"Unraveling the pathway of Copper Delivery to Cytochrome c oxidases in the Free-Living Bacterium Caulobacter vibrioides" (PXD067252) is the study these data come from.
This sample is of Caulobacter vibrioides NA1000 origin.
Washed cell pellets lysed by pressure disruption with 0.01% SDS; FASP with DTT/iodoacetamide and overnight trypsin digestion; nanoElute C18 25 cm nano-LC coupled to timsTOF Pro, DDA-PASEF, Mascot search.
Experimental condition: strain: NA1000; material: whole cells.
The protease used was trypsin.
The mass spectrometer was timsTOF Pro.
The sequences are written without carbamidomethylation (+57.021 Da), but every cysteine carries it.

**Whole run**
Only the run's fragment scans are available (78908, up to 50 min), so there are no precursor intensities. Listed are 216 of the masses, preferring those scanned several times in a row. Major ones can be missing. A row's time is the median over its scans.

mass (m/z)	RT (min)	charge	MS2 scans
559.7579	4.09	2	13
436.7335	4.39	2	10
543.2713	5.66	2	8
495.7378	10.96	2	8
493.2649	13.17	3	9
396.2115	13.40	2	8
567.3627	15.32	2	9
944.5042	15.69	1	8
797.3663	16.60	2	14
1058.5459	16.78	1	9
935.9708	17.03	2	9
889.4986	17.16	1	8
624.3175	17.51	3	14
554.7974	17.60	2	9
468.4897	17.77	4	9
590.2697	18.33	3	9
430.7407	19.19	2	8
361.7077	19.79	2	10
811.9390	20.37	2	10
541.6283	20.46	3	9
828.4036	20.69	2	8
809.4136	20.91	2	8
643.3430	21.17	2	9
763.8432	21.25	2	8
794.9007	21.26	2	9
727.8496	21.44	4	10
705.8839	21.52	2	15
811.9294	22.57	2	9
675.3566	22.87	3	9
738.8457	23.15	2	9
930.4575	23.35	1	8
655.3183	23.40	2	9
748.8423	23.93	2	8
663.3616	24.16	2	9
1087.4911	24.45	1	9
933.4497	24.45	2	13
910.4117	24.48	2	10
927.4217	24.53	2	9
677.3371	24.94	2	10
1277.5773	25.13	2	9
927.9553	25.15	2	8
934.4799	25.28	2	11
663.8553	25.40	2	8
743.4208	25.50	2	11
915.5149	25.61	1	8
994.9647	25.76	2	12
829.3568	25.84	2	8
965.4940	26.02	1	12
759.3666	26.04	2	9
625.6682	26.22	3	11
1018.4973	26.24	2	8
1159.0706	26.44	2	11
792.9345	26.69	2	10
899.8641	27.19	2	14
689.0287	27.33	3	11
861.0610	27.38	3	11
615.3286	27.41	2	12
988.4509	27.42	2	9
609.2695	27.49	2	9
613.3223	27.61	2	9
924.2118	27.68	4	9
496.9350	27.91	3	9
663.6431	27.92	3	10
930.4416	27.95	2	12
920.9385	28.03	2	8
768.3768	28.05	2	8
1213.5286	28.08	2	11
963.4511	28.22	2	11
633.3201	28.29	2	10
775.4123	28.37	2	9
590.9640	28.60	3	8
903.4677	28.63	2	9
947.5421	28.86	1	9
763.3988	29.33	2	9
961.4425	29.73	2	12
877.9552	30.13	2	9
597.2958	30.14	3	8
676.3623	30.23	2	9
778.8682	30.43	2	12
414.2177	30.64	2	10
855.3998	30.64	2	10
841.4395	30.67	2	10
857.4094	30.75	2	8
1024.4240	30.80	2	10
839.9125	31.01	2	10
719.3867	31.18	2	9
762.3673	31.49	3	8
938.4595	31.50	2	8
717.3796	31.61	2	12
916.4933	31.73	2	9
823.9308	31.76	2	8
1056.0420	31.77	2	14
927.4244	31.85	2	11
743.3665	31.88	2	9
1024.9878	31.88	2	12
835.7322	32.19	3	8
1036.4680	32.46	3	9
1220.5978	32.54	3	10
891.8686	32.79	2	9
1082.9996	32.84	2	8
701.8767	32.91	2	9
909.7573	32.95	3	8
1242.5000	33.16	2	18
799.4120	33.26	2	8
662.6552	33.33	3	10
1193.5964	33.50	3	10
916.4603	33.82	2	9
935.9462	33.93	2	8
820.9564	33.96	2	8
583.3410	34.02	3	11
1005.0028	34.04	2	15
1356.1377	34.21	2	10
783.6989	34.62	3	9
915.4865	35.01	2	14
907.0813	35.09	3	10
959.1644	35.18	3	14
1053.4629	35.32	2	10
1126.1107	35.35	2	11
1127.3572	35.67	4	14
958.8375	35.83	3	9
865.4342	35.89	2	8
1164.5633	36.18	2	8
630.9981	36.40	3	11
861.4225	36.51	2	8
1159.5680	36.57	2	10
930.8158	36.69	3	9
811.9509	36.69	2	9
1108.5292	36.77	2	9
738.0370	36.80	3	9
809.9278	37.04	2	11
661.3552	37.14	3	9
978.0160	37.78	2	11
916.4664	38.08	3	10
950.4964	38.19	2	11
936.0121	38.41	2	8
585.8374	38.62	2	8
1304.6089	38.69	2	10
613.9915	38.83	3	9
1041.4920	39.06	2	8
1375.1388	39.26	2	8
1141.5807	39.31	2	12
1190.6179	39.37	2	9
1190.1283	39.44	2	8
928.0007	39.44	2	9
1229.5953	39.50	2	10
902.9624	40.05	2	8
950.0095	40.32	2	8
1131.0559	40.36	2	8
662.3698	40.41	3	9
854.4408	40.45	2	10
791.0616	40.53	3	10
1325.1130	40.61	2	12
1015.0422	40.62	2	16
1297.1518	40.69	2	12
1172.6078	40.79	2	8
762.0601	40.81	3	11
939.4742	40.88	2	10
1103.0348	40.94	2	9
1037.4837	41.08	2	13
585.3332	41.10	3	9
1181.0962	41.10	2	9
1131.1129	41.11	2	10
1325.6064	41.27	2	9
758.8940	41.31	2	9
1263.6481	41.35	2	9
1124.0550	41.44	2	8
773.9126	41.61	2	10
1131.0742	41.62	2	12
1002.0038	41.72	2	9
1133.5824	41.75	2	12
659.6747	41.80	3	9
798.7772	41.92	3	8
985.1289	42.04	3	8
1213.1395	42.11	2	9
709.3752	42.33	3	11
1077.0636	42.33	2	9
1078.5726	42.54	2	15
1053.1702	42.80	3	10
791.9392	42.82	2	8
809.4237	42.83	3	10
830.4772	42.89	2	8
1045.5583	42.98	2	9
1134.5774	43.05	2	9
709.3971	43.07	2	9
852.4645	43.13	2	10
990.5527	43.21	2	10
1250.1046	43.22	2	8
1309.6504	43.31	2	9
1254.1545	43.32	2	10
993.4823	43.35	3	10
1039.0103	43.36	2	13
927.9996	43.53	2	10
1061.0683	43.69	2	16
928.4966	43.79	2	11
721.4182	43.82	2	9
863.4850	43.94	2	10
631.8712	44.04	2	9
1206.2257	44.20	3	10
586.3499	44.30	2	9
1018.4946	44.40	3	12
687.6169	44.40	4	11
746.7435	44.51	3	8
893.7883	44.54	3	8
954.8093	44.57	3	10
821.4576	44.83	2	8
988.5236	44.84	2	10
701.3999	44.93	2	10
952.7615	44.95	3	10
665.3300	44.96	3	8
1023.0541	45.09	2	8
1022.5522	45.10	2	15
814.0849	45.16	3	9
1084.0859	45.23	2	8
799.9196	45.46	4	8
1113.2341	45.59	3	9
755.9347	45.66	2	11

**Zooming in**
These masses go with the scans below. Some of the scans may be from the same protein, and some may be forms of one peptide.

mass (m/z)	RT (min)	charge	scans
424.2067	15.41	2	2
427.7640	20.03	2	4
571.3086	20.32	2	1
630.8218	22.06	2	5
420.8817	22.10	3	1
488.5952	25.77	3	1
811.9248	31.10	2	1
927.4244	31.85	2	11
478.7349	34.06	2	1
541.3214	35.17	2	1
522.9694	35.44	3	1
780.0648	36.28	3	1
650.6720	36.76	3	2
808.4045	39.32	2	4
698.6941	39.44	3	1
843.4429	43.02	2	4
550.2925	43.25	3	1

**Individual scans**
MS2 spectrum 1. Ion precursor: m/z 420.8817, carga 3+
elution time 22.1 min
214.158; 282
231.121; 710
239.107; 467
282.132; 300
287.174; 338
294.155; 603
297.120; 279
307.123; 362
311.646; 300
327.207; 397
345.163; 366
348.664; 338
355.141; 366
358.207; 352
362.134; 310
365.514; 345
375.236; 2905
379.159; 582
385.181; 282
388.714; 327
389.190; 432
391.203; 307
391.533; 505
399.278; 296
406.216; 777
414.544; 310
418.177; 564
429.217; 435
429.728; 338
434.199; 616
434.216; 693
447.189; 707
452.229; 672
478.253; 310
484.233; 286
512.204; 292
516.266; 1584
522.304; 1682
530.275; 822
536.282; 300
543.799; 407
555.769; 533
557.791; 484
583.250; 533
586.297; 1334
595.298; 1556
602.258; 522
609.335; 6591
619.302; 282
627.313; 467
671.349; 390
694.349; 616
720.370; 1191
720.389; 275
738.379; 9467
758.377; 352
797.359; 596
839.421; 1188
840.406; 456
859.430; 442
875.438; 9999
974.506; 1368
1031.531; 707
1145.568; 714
Putative IDs:
1. AGTGVHESFTVR [99%]
From: Large ribosomal subunit protein bL19 (rplS, P58167)
Matched peaks: 294.155 (int(GVH)) | 358.207 (y3-NH3) | 375.236 (y3) | 429.217 (y7-H2O²⁺) | 516.266 (y9²⁺) | 522.304 (y4) | 557.791 (y10-H2O²⁺) | 586.297 (y11-H2O²⁺) | 595.298 (y11²⁺) | 609.335 (y5) | 720.370 (y6-H2O) | 738.379 (y6) | 875.438 (y7) | 974.506 (y8) | 1031.531 (y9)

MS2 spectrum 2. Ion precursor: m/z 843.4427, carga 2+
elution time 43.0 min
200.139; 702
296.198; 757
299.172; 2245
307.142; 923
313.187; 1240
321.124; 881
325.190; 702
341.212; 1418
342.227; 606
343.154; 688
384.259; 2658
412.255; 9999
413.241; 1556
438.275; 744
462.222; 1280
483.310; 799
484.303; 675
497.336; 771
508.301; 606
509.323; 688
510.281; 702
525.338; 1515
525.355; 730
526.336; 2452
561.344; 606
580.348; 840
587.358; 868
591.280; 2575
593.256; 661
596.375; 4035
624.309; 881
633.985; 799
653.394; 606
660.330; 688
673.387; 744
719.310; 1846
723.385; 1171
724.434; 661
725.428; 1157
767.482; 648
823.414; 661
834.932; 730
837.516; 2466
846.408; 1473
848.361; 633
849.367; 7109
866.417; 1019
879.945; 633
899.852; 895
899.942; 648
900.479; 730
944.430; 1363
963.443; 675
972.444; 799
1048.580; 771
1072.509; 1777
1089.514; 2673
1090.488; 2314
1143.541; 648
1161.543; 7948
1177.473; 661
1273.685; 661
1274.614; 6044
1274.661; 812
Putative IDs:
1. AINIIAQLEQ[Deamidated]EESAR [95%]
From: Large ribosomal subunit protein bL19 (rplS, P58167)
Matched peaks: 299.172 (b3) | 313.187 (int(IAQ)) | 384.259 (a4) | 412.255 (b4) | 462.222 (y4) | 525.338 (b5) | 591.280 (y5) | 596.375 (b6) | 724.434 (b7) | 834.932 (parent-NH3²⁺) | 837.516 (b8) | 849.367 (y7) | 944.430 (y8-H2O) | 1072.509 (y9-H2O) | 1090.488 (y9) | 1143.541 (y10-H2O) | 1161.543 (y10) | 1274.614 (y11)

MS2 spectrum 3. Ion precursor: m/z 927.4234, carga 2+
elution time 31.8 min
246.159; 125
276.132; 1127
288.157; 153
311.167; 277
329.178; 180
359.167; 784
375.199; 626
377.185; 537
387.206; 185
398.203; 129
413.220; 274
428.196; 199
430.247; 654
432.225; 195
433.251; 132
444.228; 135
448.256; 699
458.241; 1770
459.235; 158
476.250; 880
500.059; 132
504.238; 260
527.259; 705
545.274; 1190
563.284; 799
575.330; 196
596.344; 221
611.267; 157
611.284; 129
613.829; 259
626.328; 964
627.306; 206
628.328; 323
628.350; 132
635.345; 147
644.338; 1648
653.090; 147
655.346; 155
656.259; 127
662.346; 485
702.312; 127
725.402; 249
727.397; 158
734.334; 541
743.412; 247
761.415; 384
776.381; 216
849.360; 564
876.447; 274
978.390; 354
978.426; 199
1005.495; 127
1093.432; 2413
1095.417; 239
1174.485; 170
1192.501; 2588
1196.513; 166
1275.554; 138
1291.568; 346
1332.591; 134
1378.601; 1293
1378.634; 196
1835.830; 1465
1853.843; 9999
Putative IDs:
1. FGATVSVVDEDTEEEAR [99%]
From: Transcription elongation factor GreA (greA, B8H1V7)
Matched peaks: 246.159 (y2) | 276.132 (b3) | 288.157 (int(TVS)) | 359.167 (b4-H2O) | 375.199 (y3) | 377.185 (b4) | 448.256 (a5) | 458.241 (b5-H2O) | 476.250 (b5) | 504.238 (y4) | 545.274 (b6-H2O) | 563.284 (b6) | 644.338 (b7-H2O) | 662.346 (b7) | 734.334 (y6) | 743.412 (b8-H2O) | 761.415 (b8) | 849.360 (y7) | 876.447 (b9) | 978.390 (y8) | 1005.495 (b10) | 1093.432 (y9) | 1174.485 (y10-H2O) | 1192.501 (y10) | 1291.568 (y11) | 1332.591 (b13-H2O) | 1378.601 (y12) | 1853.843 (parent)

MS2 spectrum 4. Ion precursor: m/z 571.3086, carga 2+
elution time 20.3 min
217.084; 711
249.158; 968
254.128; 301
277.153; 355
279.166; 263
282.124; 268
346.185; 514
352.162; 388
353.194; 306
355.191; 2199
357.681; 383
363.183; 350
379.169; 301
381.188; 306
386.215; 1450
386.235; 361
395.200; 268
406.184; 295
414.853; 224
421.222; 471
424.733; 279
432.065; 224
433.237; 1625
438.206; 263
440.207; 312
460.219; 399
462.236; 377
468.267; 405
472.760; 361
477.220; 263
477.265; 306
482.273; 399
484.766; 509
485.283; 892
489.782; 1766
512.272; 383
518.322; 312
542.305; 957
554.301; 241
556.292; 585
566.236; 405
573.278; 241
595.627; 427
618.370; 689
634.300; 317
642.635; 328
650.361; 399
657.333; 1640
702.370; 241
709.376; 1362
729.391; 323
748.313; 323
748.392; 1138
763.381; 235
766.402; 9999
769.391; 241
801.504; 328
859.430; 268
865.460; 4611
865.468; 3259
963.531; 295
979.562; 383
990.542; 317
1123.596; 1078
Putative IDs:
1. YLVGHSVGGPR [99%]
From: Polysaccharide autokinase-related protein hfsB (hfsB, A0A0H3CAV0)
Matched peaks: 249.158 (a2) | 277.153 (b2) | 346.185 (y7-H2O²⁺) | 355.191 (y7²⁺) | 381.188 (int(VGHS)) | 386.215 (y4) | 433.237 (b4) | 485.283 (y5) | 489.782 (y10²⁺) | 554.301 (y6-H2O) | 657.333 (b6) | 709.376 (y7) | 748.392 (y8-H2O) | 766.402 (y8) | 865.460 (y9)

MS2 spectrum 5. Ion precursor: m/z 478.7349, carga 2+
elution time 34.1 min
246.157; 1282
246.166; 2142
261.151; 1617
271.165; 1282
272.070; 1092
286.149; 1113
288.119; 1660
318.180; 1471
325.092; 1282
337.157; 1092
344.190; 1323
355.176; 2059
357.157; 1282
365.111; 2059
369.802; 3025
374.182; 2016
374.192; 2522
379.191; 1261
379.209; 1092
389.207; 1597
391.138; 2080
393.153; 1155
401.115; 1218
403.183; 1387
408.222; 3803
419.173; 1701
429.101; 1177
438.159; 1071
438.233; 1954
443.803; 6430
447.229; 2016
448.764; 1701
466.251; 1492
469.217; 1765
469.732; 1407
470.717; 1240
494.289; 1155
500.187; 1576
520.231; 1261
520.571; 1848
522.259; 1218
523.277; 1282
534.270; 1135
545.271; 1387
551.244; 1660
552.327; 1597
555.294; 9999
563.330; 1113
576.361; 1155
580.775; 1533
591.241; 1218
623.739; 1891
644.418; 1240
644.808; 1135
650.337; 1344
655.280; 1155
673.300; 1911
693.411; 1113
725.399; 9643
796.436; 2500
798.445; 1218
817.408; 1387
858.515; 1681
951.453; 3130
Putative IDs:
1. CAGLFFNK [99%]
From: Polysaccharide autokinase-related protein hfsB (hfsB, A0A0H3CAV0)
Matched peaks: 318.180 (int(GLF)) | 408.222 (y3) | 469.732 (parent-H2O²⁺) | 555.294 (y4) | 725.399 (y6) | 796.436 (y7)

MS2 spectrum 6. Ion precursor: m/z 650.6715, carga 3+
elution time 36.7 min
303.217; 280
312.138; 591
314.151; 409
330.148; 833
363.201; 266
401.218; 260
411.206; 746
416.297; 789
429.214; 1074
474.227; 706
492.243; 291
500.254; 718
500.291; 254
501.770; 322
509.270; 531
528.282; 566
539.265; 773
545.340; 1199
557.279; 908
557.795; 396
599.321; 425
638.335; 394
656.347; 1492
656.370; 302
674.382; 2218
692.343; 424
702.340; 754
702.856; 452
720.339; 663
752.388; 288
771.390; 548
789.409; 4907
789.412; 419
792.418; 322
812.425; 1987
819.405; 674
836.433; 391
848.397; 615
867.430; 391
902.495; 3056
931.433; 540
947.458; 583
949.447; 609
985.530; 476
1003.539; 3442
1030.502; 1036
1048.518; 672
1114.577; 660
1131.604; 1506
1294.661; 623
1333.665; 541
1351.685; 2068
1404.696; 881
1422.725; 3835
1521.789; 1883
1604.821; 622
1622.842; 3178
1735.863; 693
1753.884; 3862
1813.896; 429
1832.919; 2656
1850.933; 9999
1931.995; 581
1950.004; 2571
Putative IDs:
1. VPMTVAGYQTLDEELKR [99%]
From: Transcription elongation factor GreA (greA, B8H1V7)
Matched peaks: 303.217 (y2) | 312.138 (int(PMT-H2O)) | 330.148 (int(PMT)) | 401.218 (a4) | 411.206 (b4-H2O) | 416.297 (y3) | 429.214 (b4) | 500.254 (int(PMTVA)) | 500.291 (a5) | 528.282 (b5) | 545.340 (y4) | 557.795 (y9-NH3²⁺) | 599.321 (b6) | 638.335 (b7-H2O) | 656.347 (b7) | 656.370 (y5-H2O) | 674.382 (y5) | 702.856 (y12-H2O²⁺) | 752.388 (y13-H2O²⁺) | 771.390 (y6-H2O) | 789.409 (y6) | 819.405 (b8) | 902.495 (y7) | 947.458 (b9) | 985.530 (y8-H2O) | 1003.539 (y8) | 1030.502 (b10-H2O) | 1048.518 (b10) | 1114.577 (y9-NH3) | 1131.604 (y9) | 1294.661 (y10) | 1333.665 (y11-H2O) | 1351.685 (y11) | 1404.696 (y12-H2O) | 1422.725 (y12) | 1521.789 (y13) | 1604.821 (y14-H2O) | 1622.842 (y14) | 1735.863 (y15-H2O) | 1753.884 (y15) | 1832.919 (y16-H2O) | 1850.933 (y16) | 1950.004 (parent)

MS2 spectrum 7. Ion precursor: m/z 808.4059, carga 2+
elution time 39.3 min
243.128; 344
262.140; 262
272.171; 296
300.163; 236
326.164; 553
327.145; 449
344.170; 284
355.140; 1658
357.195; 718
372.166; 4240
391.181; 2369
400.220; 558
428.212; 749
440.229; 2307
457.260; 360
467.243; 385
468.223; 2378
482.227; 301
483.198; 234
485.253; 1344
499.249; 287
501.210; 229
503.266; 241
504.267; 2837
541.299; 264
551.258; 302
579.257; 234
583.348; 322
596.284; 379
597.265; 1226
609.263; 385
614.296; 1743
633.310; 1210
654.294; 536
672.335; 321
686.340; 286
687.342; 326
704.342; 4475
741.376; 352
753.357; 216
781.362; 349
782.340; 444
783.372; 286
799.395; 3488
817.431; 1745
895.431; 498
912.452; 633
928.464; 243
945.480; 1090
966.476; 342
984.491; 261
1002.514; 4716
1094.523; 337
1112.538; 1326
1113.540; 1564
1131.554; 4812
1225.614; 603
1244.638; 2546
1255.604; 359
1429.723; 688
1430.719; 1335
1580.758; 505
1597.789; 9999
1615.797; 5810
Putative IDs:
1. QGWIEGQIAEIEDK [99%]
From: Transcription elongation factor GreA (greA, B8H1V7)
Matched peaks: 262.140 (y2) | 344.170 (a3) | 355.140 (b3-NH3) | 357.195 (int(GWI)) | 372.166 (b3) | 391.181 (y3) | 400.220 (y7-H2O²⁺) | 428.212 (int(IEGQ)) | 457.260 (a4) | 467.243 (b4-H2O) | 468.223 (b4-NH3) | 485.253 (b4) | 504.267 (y4) | 596.284 (b5-H2O) | 597.265 (b5-NH3) | 614.296 (b5) | 633.310 (y5) | 654.294 (b6-NH3) | 686.340 (y6-H2O) | 704.342 (y6) | 781.362 (b7-H2O) | 782.340 (b7-NH3) | 799.395 (parent-H2O²⁺) | 817.431 (y7) | 895.431 (b8-NH3) | 912.452 (b8) | 928.464 (y8-NH3) | 945.480 (y8) | 966.476 (b9-NH3) | 984.491 (y9-H2O) | 1002.514 (y9) | 1094.523 (b10-H2O) | 1112.538 (b10) | 1113.540 (y10-H2O) | 1131.554 (y10) | 1225.614 (b11) | 1244.638 (y11) | 1430.719 (y12) | 1615.797 (parent)

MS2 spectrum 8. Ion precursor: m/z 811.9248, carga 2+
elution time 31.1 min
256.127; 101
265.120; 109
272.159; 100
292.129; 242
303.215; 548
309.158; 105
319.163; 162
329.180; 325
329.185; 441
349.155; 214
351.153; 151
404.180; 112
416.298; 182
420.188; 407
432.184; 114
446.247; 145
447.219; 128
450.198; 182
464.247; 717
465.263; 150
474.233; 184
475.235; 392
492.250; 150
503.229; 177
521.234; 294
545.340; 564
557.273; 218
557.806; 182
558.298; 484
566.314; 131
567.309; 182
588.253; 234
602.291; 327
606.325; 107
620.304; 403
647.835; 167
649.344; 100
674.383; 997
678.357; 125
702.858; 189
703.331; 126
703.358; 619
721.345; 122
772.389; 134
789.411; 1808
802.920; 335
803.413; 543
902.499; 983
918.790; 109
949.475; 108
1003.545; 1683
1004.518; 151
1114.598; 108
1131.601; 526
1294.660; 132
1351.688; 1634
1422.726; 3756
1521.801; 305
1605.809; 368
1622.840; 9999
Compared with scan 6, this peptide measures about 327.16 Da lighter. Shared peaks include that scan's y6, y7, y8, y9, y10, y11, y12 and y13. Moved by the same mass: scan 6's b6 to 272.159 (b3 here), b7 to 329.180 (b4 here), b8 to 492.250 (b5 here), b9 to 620.304 (b6 here), b10 to 721.345 (b7 here).
Putative IDs:
1. TVAGYQTLDEELKR [99%]
From: Transcription elongation factor GreA (greA, B8H1V7)
Matched peaks: 272.159 (b3) | 292.129 (int(YQ)) | 303.215 (y2) | 329.180 (b4) | 416.298 (y3) | 420.188 (int(AGYQ)) | 450.198 (int(GYQT)) | 464.247 (a5) | 474.233 (b5-H2O) | 492.250 (b5) | 545.340 (y4) | 566.314 (y9²⁺) | 602.291 (b6-H2O) | 620.304 (b6) | 647.835 (y10²⁺) | 674.383 (y5) | 702.858 (y12-H2O²⁺) | 703.331 (b7-H2O) | 703.358 (y12-NH3²⁺) | 721.345 (b7) | 772.389 (y6-NH3) | 789.411 (y6) | 802.920 (parent-H2O²⁺) | 803.413 (parent-NH3²⁺) | 902.499 (y7) | 949.475 (b9) | 1003.545 (y8) | 1131.601 (y9) | 1294.660 (y10) | 1351.688 (y11) | 1422.726 (y12) | 1521.801 (y13) | 1622.840 (parent)

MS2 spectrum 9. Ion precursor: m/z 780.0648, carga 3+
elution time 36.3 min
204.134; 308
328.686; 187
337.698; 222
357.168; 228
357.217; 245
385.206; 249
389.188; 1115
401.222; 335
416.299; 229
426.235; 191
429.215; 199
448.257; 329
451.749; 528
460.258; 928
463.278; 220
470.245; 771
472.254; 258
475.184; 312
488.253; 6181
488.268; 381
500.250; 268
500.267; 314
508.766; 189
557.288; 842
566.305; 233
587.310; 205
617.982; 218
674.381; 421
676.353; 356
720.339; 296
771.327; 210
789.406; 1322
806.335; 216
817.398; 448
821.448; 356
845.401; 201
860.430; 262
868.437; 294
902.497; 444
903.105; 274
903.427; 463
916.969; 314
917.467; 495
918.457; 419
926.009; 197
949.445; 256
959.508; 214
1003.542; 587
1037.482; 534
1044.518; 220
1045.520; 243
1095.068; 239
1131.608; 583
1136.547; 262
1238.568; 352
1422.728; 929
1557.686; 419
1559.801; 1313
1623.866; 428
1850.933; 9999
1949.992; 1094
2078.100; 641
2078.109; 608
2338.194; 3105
Relative to scan 6, the neutral mass is about 388.18 Da heavier. Shared peaks include scan 6's y3, y5, y6, y7, y8, y9, y12 and y16. Moved by the same mass: that scan's b4 to 817.398 (b7 here), b7 to 1044.518 (b10 here).
Putative IDs:
1. MEKVPMTVAGYQTLDEELKR [99%]
From: Transcription elongation factor GreA (greA, B8H1V7)
Matched peaks: 328.686 (y5-H2O²⁺) | 337.698 (y5²⁺) | 357.217 (int(EKV)) | 389.188 (b3) | 416.299 (y3) | 429.215 (int(VPMT)) | 451.749 (y7²⁺) | 460.258 (a4) | 470.245 (b4-H2O) | 488.253 (b4) | 557.288 (y9-H2O²⁺) | 566.305 (y9²⁺) | 674.381 (y5) | 676.353 (y11²⁺) | 789.406 (y6) | 817.398 (b7) | 868.437 (y15-H2O²⁺) | 902.497 (y7) | 916.969 (y16-H2O²⁺) | 917.467 (y16-NH3²⁺) | 1003.542 (y8) | 1044.518 (b10) | 1045.520 (b10 13C) | 1095.068 (y19-H2O²⁺) | 1131.608 (y9) | 1422.728 (y12) | 1850.933 (y16) | 1949.992 (y17) | 2078.100 (y18) | 2338.194 (parent)

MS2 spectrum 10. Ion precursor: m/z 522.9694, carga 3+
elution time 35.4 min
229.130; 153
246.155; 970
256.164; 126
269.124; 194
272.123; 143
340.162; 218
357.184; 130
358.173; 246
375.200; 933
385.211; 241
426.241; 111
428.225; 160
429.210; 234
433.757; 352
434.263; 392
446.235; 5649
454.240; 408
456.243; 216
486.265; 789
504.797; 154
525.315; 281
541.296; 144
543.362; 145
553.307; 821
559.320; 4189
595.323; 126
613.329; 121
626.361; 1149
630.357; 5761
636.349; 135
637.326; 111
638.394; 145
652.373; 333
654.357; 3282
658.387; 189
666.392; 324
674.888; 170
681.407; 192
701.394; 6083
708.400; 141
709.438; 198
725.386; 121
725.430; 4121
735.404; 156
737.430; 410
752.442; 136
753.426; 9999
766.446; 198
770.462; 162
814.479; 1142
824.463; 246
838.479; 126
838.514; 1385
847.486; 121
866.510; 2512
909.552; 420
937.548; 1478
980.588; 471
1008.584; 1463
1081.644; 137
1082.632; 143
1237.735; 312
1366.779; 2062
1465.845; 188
Putative IDs:
1. TVERPAVIAAIAEAR [99%]
From: Transcription elongation factor GreA (greA, B8H1V7)
Matched peaks: 229.130 (y2-NH3) | 246.155 (y2) | 256.164 (int(IAA)) | 272.123 (int(AEA)) | 357.184 (y3-H2O) | 358.173 (y3-NH3) | 375.200 (y3) | 385.211 (int(AIAE)) | 428.225 (y4-H2O) | 429.210 (y4-NH3) | 433.757 (b8²⁺) | 434.263 (b8²⁺ 13C) | 446.235 (y4) | 454.240 (int(ERPA)) | 486.265 (b4) | 504.797 (b10²⁺) | 559.320 (y5) | 613.329 (y6-NH3) | 626.361 (a6) | 630.357 (y6) | 636.349 (b6-H2O) | 637.326 (b6-NH3) | 652.373 (b13-H2O²⁺) | 654.357 (b6) | 674.888 (y13-H2O²⁺) | 701.394 (y7) | 725.430 (a7) | 753.426 (b7) | 814.479 (y8) | 838.514 (a8) | 866.510 (b8) | 909.552 (a9) | 937.548 (b9) | 980.588 (a10) | 1008.584 (b10) | 1081.644 (y11) | 1237.735 (y12) | 1366.779 (y13) | 1465.845 (y14)

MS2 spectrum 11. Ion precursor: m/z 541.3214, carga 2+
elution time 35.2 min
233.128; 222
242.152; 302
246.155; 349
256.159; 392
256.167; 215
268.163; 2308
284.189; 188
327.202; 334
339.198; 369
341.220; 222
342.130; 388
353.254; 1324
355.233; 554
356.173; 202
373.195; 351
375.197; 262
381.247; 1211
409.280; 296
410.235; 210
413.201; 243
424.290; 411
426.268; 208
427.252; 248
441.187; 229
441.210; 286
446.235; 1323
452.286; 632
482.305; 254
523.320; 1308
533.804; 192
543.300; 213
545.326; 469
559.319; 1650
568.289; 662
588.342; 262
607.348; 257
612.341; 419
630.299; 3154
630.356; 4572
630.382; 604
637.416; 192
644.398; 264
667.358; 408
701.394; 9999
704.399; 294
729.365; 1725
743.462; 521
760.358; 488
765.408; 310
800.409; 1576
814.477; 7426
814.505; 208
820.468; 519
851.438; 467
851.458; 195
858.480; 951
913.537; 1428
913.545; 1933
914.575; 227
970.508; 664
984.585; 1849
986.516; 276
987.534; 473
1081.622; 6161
Compared with scan 10, the neutral mass is about 485.26 Da lighter. Recurring here: that scan's y2, y3, y4, y5, y6, y7 and y8. Shifted by that mass: scan 10's b7 to 268.163 (b3 here), b8 to 381.247 (b4 here), b9 to 452.286 (b5 here), b10 to 523.320 (b6 here).
Putative IDs:
1. PAVIAAIAEAR [99%]
From: Transcription elongation factor GreA (greA, B8H1V7)
Matched peaks: 246.155 (y2) | 256.167 (int(IAA)) | 268.163 (b3) | 327.202 (int(AAIA)) | 353.254 (a4) | 355.233 (int(AVIA)) | 375.197 (y3) | 381.247 (b4) | 424.290 (a5) | 446.235 (y4) | 452.286 (b5) | 523.320 (b6) | 559.319 (y5) | 612.341 (y6-H2O) | 630.356 (y6) | 701.394 (y7) | 814.477 (y8) | 913.545 (y9) | 984.585 (y10)

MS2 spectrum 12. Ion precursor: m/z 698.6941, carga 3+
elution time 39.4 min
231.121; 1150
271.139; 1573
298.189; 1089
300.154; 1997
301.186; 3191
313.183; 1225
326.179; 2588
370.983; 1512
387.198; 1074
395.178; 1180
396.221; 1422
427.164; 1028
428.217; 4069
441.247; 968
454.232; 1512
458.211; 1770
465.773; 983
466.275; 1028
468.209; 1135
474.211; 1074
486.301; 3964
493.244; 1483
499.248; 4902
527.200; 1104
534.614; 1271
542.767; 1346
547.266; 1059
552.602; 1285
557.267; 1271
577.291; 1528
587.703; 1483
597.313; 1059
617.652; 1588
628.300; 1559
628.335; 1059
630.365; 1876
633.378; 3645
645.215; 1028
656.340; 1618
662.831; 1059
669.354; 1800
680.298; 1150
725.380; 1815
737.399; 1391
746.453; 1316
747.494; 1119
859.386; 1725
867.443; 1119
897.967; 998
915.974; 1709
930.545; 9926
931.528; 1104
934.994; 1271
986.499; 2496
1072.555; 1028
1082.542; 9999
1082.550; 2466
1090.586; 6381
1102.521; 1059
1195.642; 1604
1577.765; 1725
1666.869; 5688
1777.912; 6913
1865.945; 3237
Putative IDs:
1. DLAQAGLTAYCPSLFGKPGK [99%]
From: Esterase lipase family protein (CCNA_00037, A0A0H3C2K6)
Matched peaks: 271.139 (int(AQA)) | 300.154 (b3) | 301.186 (y3) | 313.183 (int(LAQ)) | 428.217 (b4) | 465.773 (y9²⁺) | 466.275 (y9²⁺ 13C) | 486.301 (y5) | 499.248 (b5) | 633.378 (y6) | 662.831 (y12²⁺) | 669.354 (b7) | 746.453 (y7) | 897.967 (y17²⁺) | 930.545 (y9) | 986.499 (b10-H2O) | 1072.555 (y10-H2O) | 1090.586 (y10) | 1666.869 (y16) | 1777.912 (y17-NH3) | 1865.945 (y18)

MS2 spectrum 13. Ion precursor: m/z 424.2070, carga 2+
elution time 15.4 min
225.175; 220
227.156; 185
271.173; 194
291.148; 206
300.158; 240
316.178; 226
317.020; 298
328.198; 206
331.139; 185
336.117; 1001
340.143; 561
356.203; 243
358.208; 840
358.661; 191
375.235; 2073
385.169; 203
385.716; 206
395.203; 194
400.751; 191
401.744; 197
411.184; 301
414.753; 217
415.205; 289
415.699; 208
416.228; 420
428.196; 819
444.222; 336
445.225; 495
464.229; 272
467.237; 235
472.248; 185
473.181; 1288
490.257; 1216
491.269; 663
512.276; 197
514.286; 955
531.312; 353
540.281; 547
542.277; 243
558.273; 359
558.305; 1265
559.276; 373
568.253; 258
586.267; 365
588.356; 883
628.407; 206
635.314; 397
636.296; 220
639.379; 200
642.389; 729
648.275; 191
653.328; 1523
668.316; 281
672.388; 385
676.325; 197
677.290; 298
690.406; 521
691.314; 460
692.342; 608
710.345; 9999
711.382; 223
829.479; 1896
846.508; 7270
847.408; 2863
Putative IDs:
1. HGYDLSR [99%]
From: PadR-family transcriptional regulator (CCNA_03287, A0A0H3CCX3)
Matched peaks: 336.117 (int(GYD)) | 340.143 (b3-H2O) | 358.208 (y3-NH3) | 375.235 (y3) | 415.205 (parent-H2O²⁺) | 415.699 (parent-NH3²⁺) | 472.248 (y4-H2O) | 473.181 (b4) | 490.257 (y4) | 568.253 (b5-H2O) | 586.267 (b5) | 635.314 (y5-H2O) | 636.296 (y5-NH3) | 653.328 (y5) | 692.342 (y6-H2O) | 710.345 (y6) | 847.408 (parent)

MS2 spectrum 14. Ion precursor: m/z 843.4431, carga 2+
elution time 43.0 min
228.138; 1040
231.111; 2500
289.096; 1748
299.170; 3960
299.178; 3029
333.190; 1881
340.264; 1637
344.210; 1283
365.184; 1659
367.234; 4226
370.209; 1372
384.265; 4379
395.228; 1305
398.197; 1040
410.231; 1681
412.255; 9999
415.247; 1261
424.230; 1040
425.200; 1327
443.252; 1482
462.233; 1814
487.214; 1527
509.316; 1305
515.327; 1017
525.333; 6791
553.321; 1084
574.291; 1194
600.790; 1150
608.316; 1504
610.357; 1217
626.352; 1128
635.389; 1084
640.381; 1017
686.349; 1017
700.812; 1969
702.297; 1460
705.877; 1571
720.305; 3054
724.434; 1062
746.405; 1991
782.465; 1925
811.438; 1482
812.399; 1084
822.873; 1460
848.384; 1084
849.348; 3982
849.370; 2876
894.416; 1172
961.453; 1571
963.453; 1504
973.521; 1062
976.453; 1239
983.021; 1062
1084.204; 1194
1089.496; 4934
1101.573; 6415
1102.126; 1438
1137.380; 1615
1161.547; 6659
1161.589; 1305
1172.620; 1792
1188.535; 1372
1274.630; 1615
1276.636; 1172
The same precursor as scan 2 and at about the same time. The peaks in common include that scan's b3, b4, b5, b7, y4, y7, y10 and y11.
Putative IDs:
1. AINIIAQLEQ[Deamidated]EESAR [95%]
From: Large ribosomal subunit protein bL19 (rplS, P58167)
Matched peaks: 299.170 (b3) | 333.190 (y3) | 395.228 (b4-NH3) | 412.255 (b4) | 462.233 (y4) | 525.333 (b5) | 702.297 (y6-H2O) | 720.305 (y6) | 724.434 (b7) | 849.348 (y7) | 1161.547 (y10) | 1274.630 (y11)

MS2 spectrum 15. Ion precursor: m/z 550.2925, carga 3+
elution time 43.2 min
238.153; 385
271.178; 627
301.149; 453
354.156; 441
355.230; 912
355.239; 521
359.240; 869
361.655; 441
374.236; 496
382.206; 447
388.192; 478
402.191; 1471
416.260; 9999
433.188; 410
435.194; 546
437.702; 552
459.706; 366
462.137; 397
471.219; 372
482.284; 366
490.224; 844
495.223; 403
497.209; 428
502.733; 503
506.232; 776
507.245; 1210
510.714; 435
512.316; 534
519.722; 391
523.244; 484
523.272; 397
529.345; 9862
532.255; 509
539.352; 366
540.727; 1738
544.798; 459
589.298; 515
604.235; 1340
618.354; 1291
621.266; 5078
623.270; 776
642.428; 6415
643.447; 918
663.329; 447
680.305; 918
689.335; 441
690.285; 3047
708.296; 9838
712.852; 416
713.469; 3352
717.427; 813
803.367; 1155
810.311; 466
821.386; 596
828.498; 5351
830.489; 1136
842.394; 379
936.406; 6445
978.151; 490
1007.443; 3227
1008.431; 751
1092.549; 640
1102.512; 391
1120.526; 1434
Putative IDs:
1. REGYDSIDALIGALR [99%]
From: protein-glutamate O-methyltransferase (CCNA_03586, A0A0H3CBZ1)
Matched peaks: 271.178 (y2-NH3) | 359.240 (y3) | 402.191 (b7-H2O²⁺) | 416.260 (y4) | 459.706 (b8-H2O²⁺) | 495.223 (b9-H2O²⁺) | 506.232 (b4) | 512.316 (y5-NH3) | 529.345 (y5) | 604.235 (b5-NH3) | 621.266 (b5) | 642.428 (y6) | 690.285 (b6-H2O) | 708.296 (b6) | 713.469 (y7) | 803.367 (b7-H2O) | 821.386 (b7) | 828.498 (y8) | 936.406 (b8) | 1007.443 (b9) | 1102.512 (b10-H2O) | 1120.526 (b10)

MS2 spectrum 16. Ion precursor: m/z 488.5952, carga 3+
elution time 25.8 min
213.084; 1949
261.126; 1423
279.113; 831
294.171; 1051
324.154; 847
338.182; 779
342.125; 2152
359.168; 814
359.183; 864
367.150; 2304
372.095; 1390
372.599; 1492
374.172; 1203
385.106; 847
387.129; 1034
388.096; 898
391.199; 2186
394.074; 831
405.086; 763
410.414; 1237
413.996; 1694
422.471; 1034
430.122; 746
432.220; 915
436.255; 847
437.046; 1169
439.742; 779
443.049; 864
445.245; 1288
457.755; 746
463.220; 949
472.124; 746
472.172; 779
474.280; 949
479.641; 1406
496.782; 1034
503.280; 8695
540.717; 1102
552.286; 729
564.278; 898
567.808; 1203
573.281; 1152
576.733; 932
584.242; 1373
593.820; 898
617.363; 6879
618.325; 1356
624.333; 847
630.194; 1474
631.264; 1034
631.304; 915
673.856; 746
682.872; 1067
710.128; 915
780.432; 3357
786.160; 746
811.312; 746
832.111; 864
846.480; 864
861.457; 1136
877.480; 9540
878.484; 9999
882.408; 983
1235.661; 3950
Putative IDs:
1. VETEKPYLIESR [99%]
From: protein-glutamate O-methyltransferase (CCNA_03586, A0A0H3CBZ1)
Matched peaks: 374.172 (y3-NH3) | 391.199 (y3) | 567.808 (y9²⁺) | 617.363 (y5) | 618.325 (y10²⁺) | 673.856 (y11-H2O²⁺) | 780.432 (y6) | 877.480 (y7) | 878.484 (y7 13C) | 1235.661 (y10)

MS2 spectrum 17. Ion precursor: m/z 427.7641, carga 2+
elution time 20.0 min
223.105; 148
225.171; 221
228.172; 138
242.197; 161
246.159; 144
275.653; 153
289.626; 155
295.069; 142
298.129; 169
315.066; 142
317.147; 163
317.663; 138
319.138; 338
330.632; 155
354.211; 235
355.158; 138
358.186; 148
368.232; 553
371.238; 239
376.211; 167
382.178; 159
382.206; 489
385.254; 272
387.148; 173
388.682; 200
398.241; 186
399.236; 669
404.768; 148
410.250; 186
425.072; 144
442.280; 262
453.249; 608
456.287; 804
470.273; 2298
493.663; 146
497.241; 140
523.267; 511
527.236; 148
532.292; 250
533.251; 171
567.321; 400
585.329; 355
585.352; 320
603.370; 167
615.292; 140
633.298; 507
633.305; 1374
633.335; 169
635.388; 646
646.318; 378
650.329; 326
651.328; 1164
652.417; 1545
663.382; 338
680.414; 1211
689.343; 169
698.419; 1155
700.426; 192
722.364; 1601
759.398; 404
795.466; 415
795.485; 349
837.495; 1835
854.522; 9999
Putative IDs:
1. RLEAPIR [99%]
From: protein-glutamate O-methyltransferase (CCNA_03586, A0A0H3CBZ1)
Matched peaks: 242.197 (a2) | 275.653 (b5-NH3²⁺) | 368.232 (y3-NH3) | 371.238 (a3) | 382.206 (b3-NH3) | 385.254 (y3) | 399.236 (b3) | 453.249 (b4-NH3) | 456.287 (y4) | 470.273 (b4) | 567.321 (b5) | 585.329 (y5) | 652.417 (a6) | 663.382 (b6-NH3) | 680.414 (b6) | 698.419 (y6) | 854.522 (parent)

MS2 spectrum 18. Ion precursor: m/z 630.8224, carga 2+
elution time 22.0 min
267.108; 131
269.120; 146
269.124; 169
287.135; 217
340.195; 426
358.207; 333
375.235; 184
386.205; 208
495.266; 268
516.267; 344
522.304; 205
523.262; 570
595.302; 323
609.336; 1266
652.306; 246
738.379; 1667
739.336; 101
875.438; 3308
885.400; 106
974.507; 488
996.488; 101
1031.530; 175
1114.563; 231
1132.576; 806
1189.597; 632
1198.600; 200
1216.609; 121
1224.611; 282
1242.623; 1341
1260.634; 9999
Same neutral mass as scan 1, at another charge and at about the same time. The peaks in common include that scan's y4, y5, y6, y7, y8, y9, y9²⁺ and y11²⁺.
Putative IDs:
1. AGTGVHESFTVR [99%]
From: Large ribosomal subunit protein bL19 (rplS, P58167)
Matched peaks: 267.108 (int(HE)) | 269.124 (b4-H2O) | 287.135 (b4) | 358.207 (y3-NH3) | 375.235 (y3) | 386.205 (b5) | 495.266 (a6) | 516.267 (y9²⁺) | 522.304 (y4) | 523.262 (b6) | 595.302 (y11²⁺) | 609.336 (y5) | 652.306 (b7) | 738.379 (y6) | 739.336 (b8) | 875.438 (y7) | 974.507 (y8) | 1031.530 (y9) | 1114.563 (y10-H2O) | 1132.576 (y10) | 1189.597 (y11) | 1260.634 (parent)

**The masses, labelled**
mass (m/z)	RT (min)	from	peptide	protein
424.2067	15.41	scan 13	HGYDLSR	PadR-family transcriptional regulator (A0A0H3CCX3)
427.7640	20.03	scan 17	RLEAPIR	protein-glutamate O-methyltransferase (A0A0H3CBZ1)
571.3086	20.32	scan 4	YLVGHSVGGPR	hfsB
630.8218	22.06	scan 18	AGTGVHESFTVR	rplS
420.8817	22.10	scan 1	AGTGVHESFTVR	rplS
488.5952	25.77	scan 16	VETEKPYLIESR	protein-glutamate O-methyltransferase (A0A0H3CBZ1)
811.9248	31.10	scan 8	TVAGYQTLDEELKR	greA
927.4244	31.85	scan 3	FGATVSVVDEDTEEEAR	greA
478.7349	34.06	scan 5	CAGLFFNK	hfsB
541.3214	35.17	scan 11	PAVIAAIAEAR	greA
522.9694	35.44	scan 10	TVERPAVIAAIAEAR	greA
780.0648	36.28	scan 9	MEKVPMTVAGYQTLDEELKR	greA
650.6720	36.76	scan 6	VPMTVAGYQTLDEELKR	greA
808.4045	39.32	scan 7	QGWIEGQIAEIEDK	greA
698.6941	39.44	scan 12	DLAQAGLTAYCPSLFGKPGK	Esterase lipase family protein (A0A0H3C2K6)
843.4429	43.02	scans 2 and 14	AINIIAQLEQ[Deamidated]EESAR	rplS
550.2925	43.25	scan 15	REGYDSIDALIGALR	protein-glutamate O-methyltransferase (A0A0H3CBZ1)

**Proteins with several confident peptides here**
- Scans 1, 2, 14 and 18: 2 peptides of Large ribosomal subunit protein bL19 (rplS, P58167). These scans cover residues 2-16 and 57-68 of its 131 residues.
- Scans 3, 6, 7, 8, 9, 10 and 11: 7 peptides of Transcription elongation factor GreA (greA, B8H1V7). These scans cover residues 1-20, 23-37, 55-68 and 87-103 of its 157 residues.
- Scans 4 and 5: 2 peptides of Polysaccharide autokinase-related protein hfsB (hfsB, A0A0H3CAV0). These scans cover residues 115-125 and 212-219 of its 233 residues.
- Scans 15, 16 and 17: 3 peptides of protein-glutamate O-methyltransferase (CCNA_03586, A0A0H3CBZ1). These scans cover residues 21-32, 39-53 and 97-103 of its 276 residues.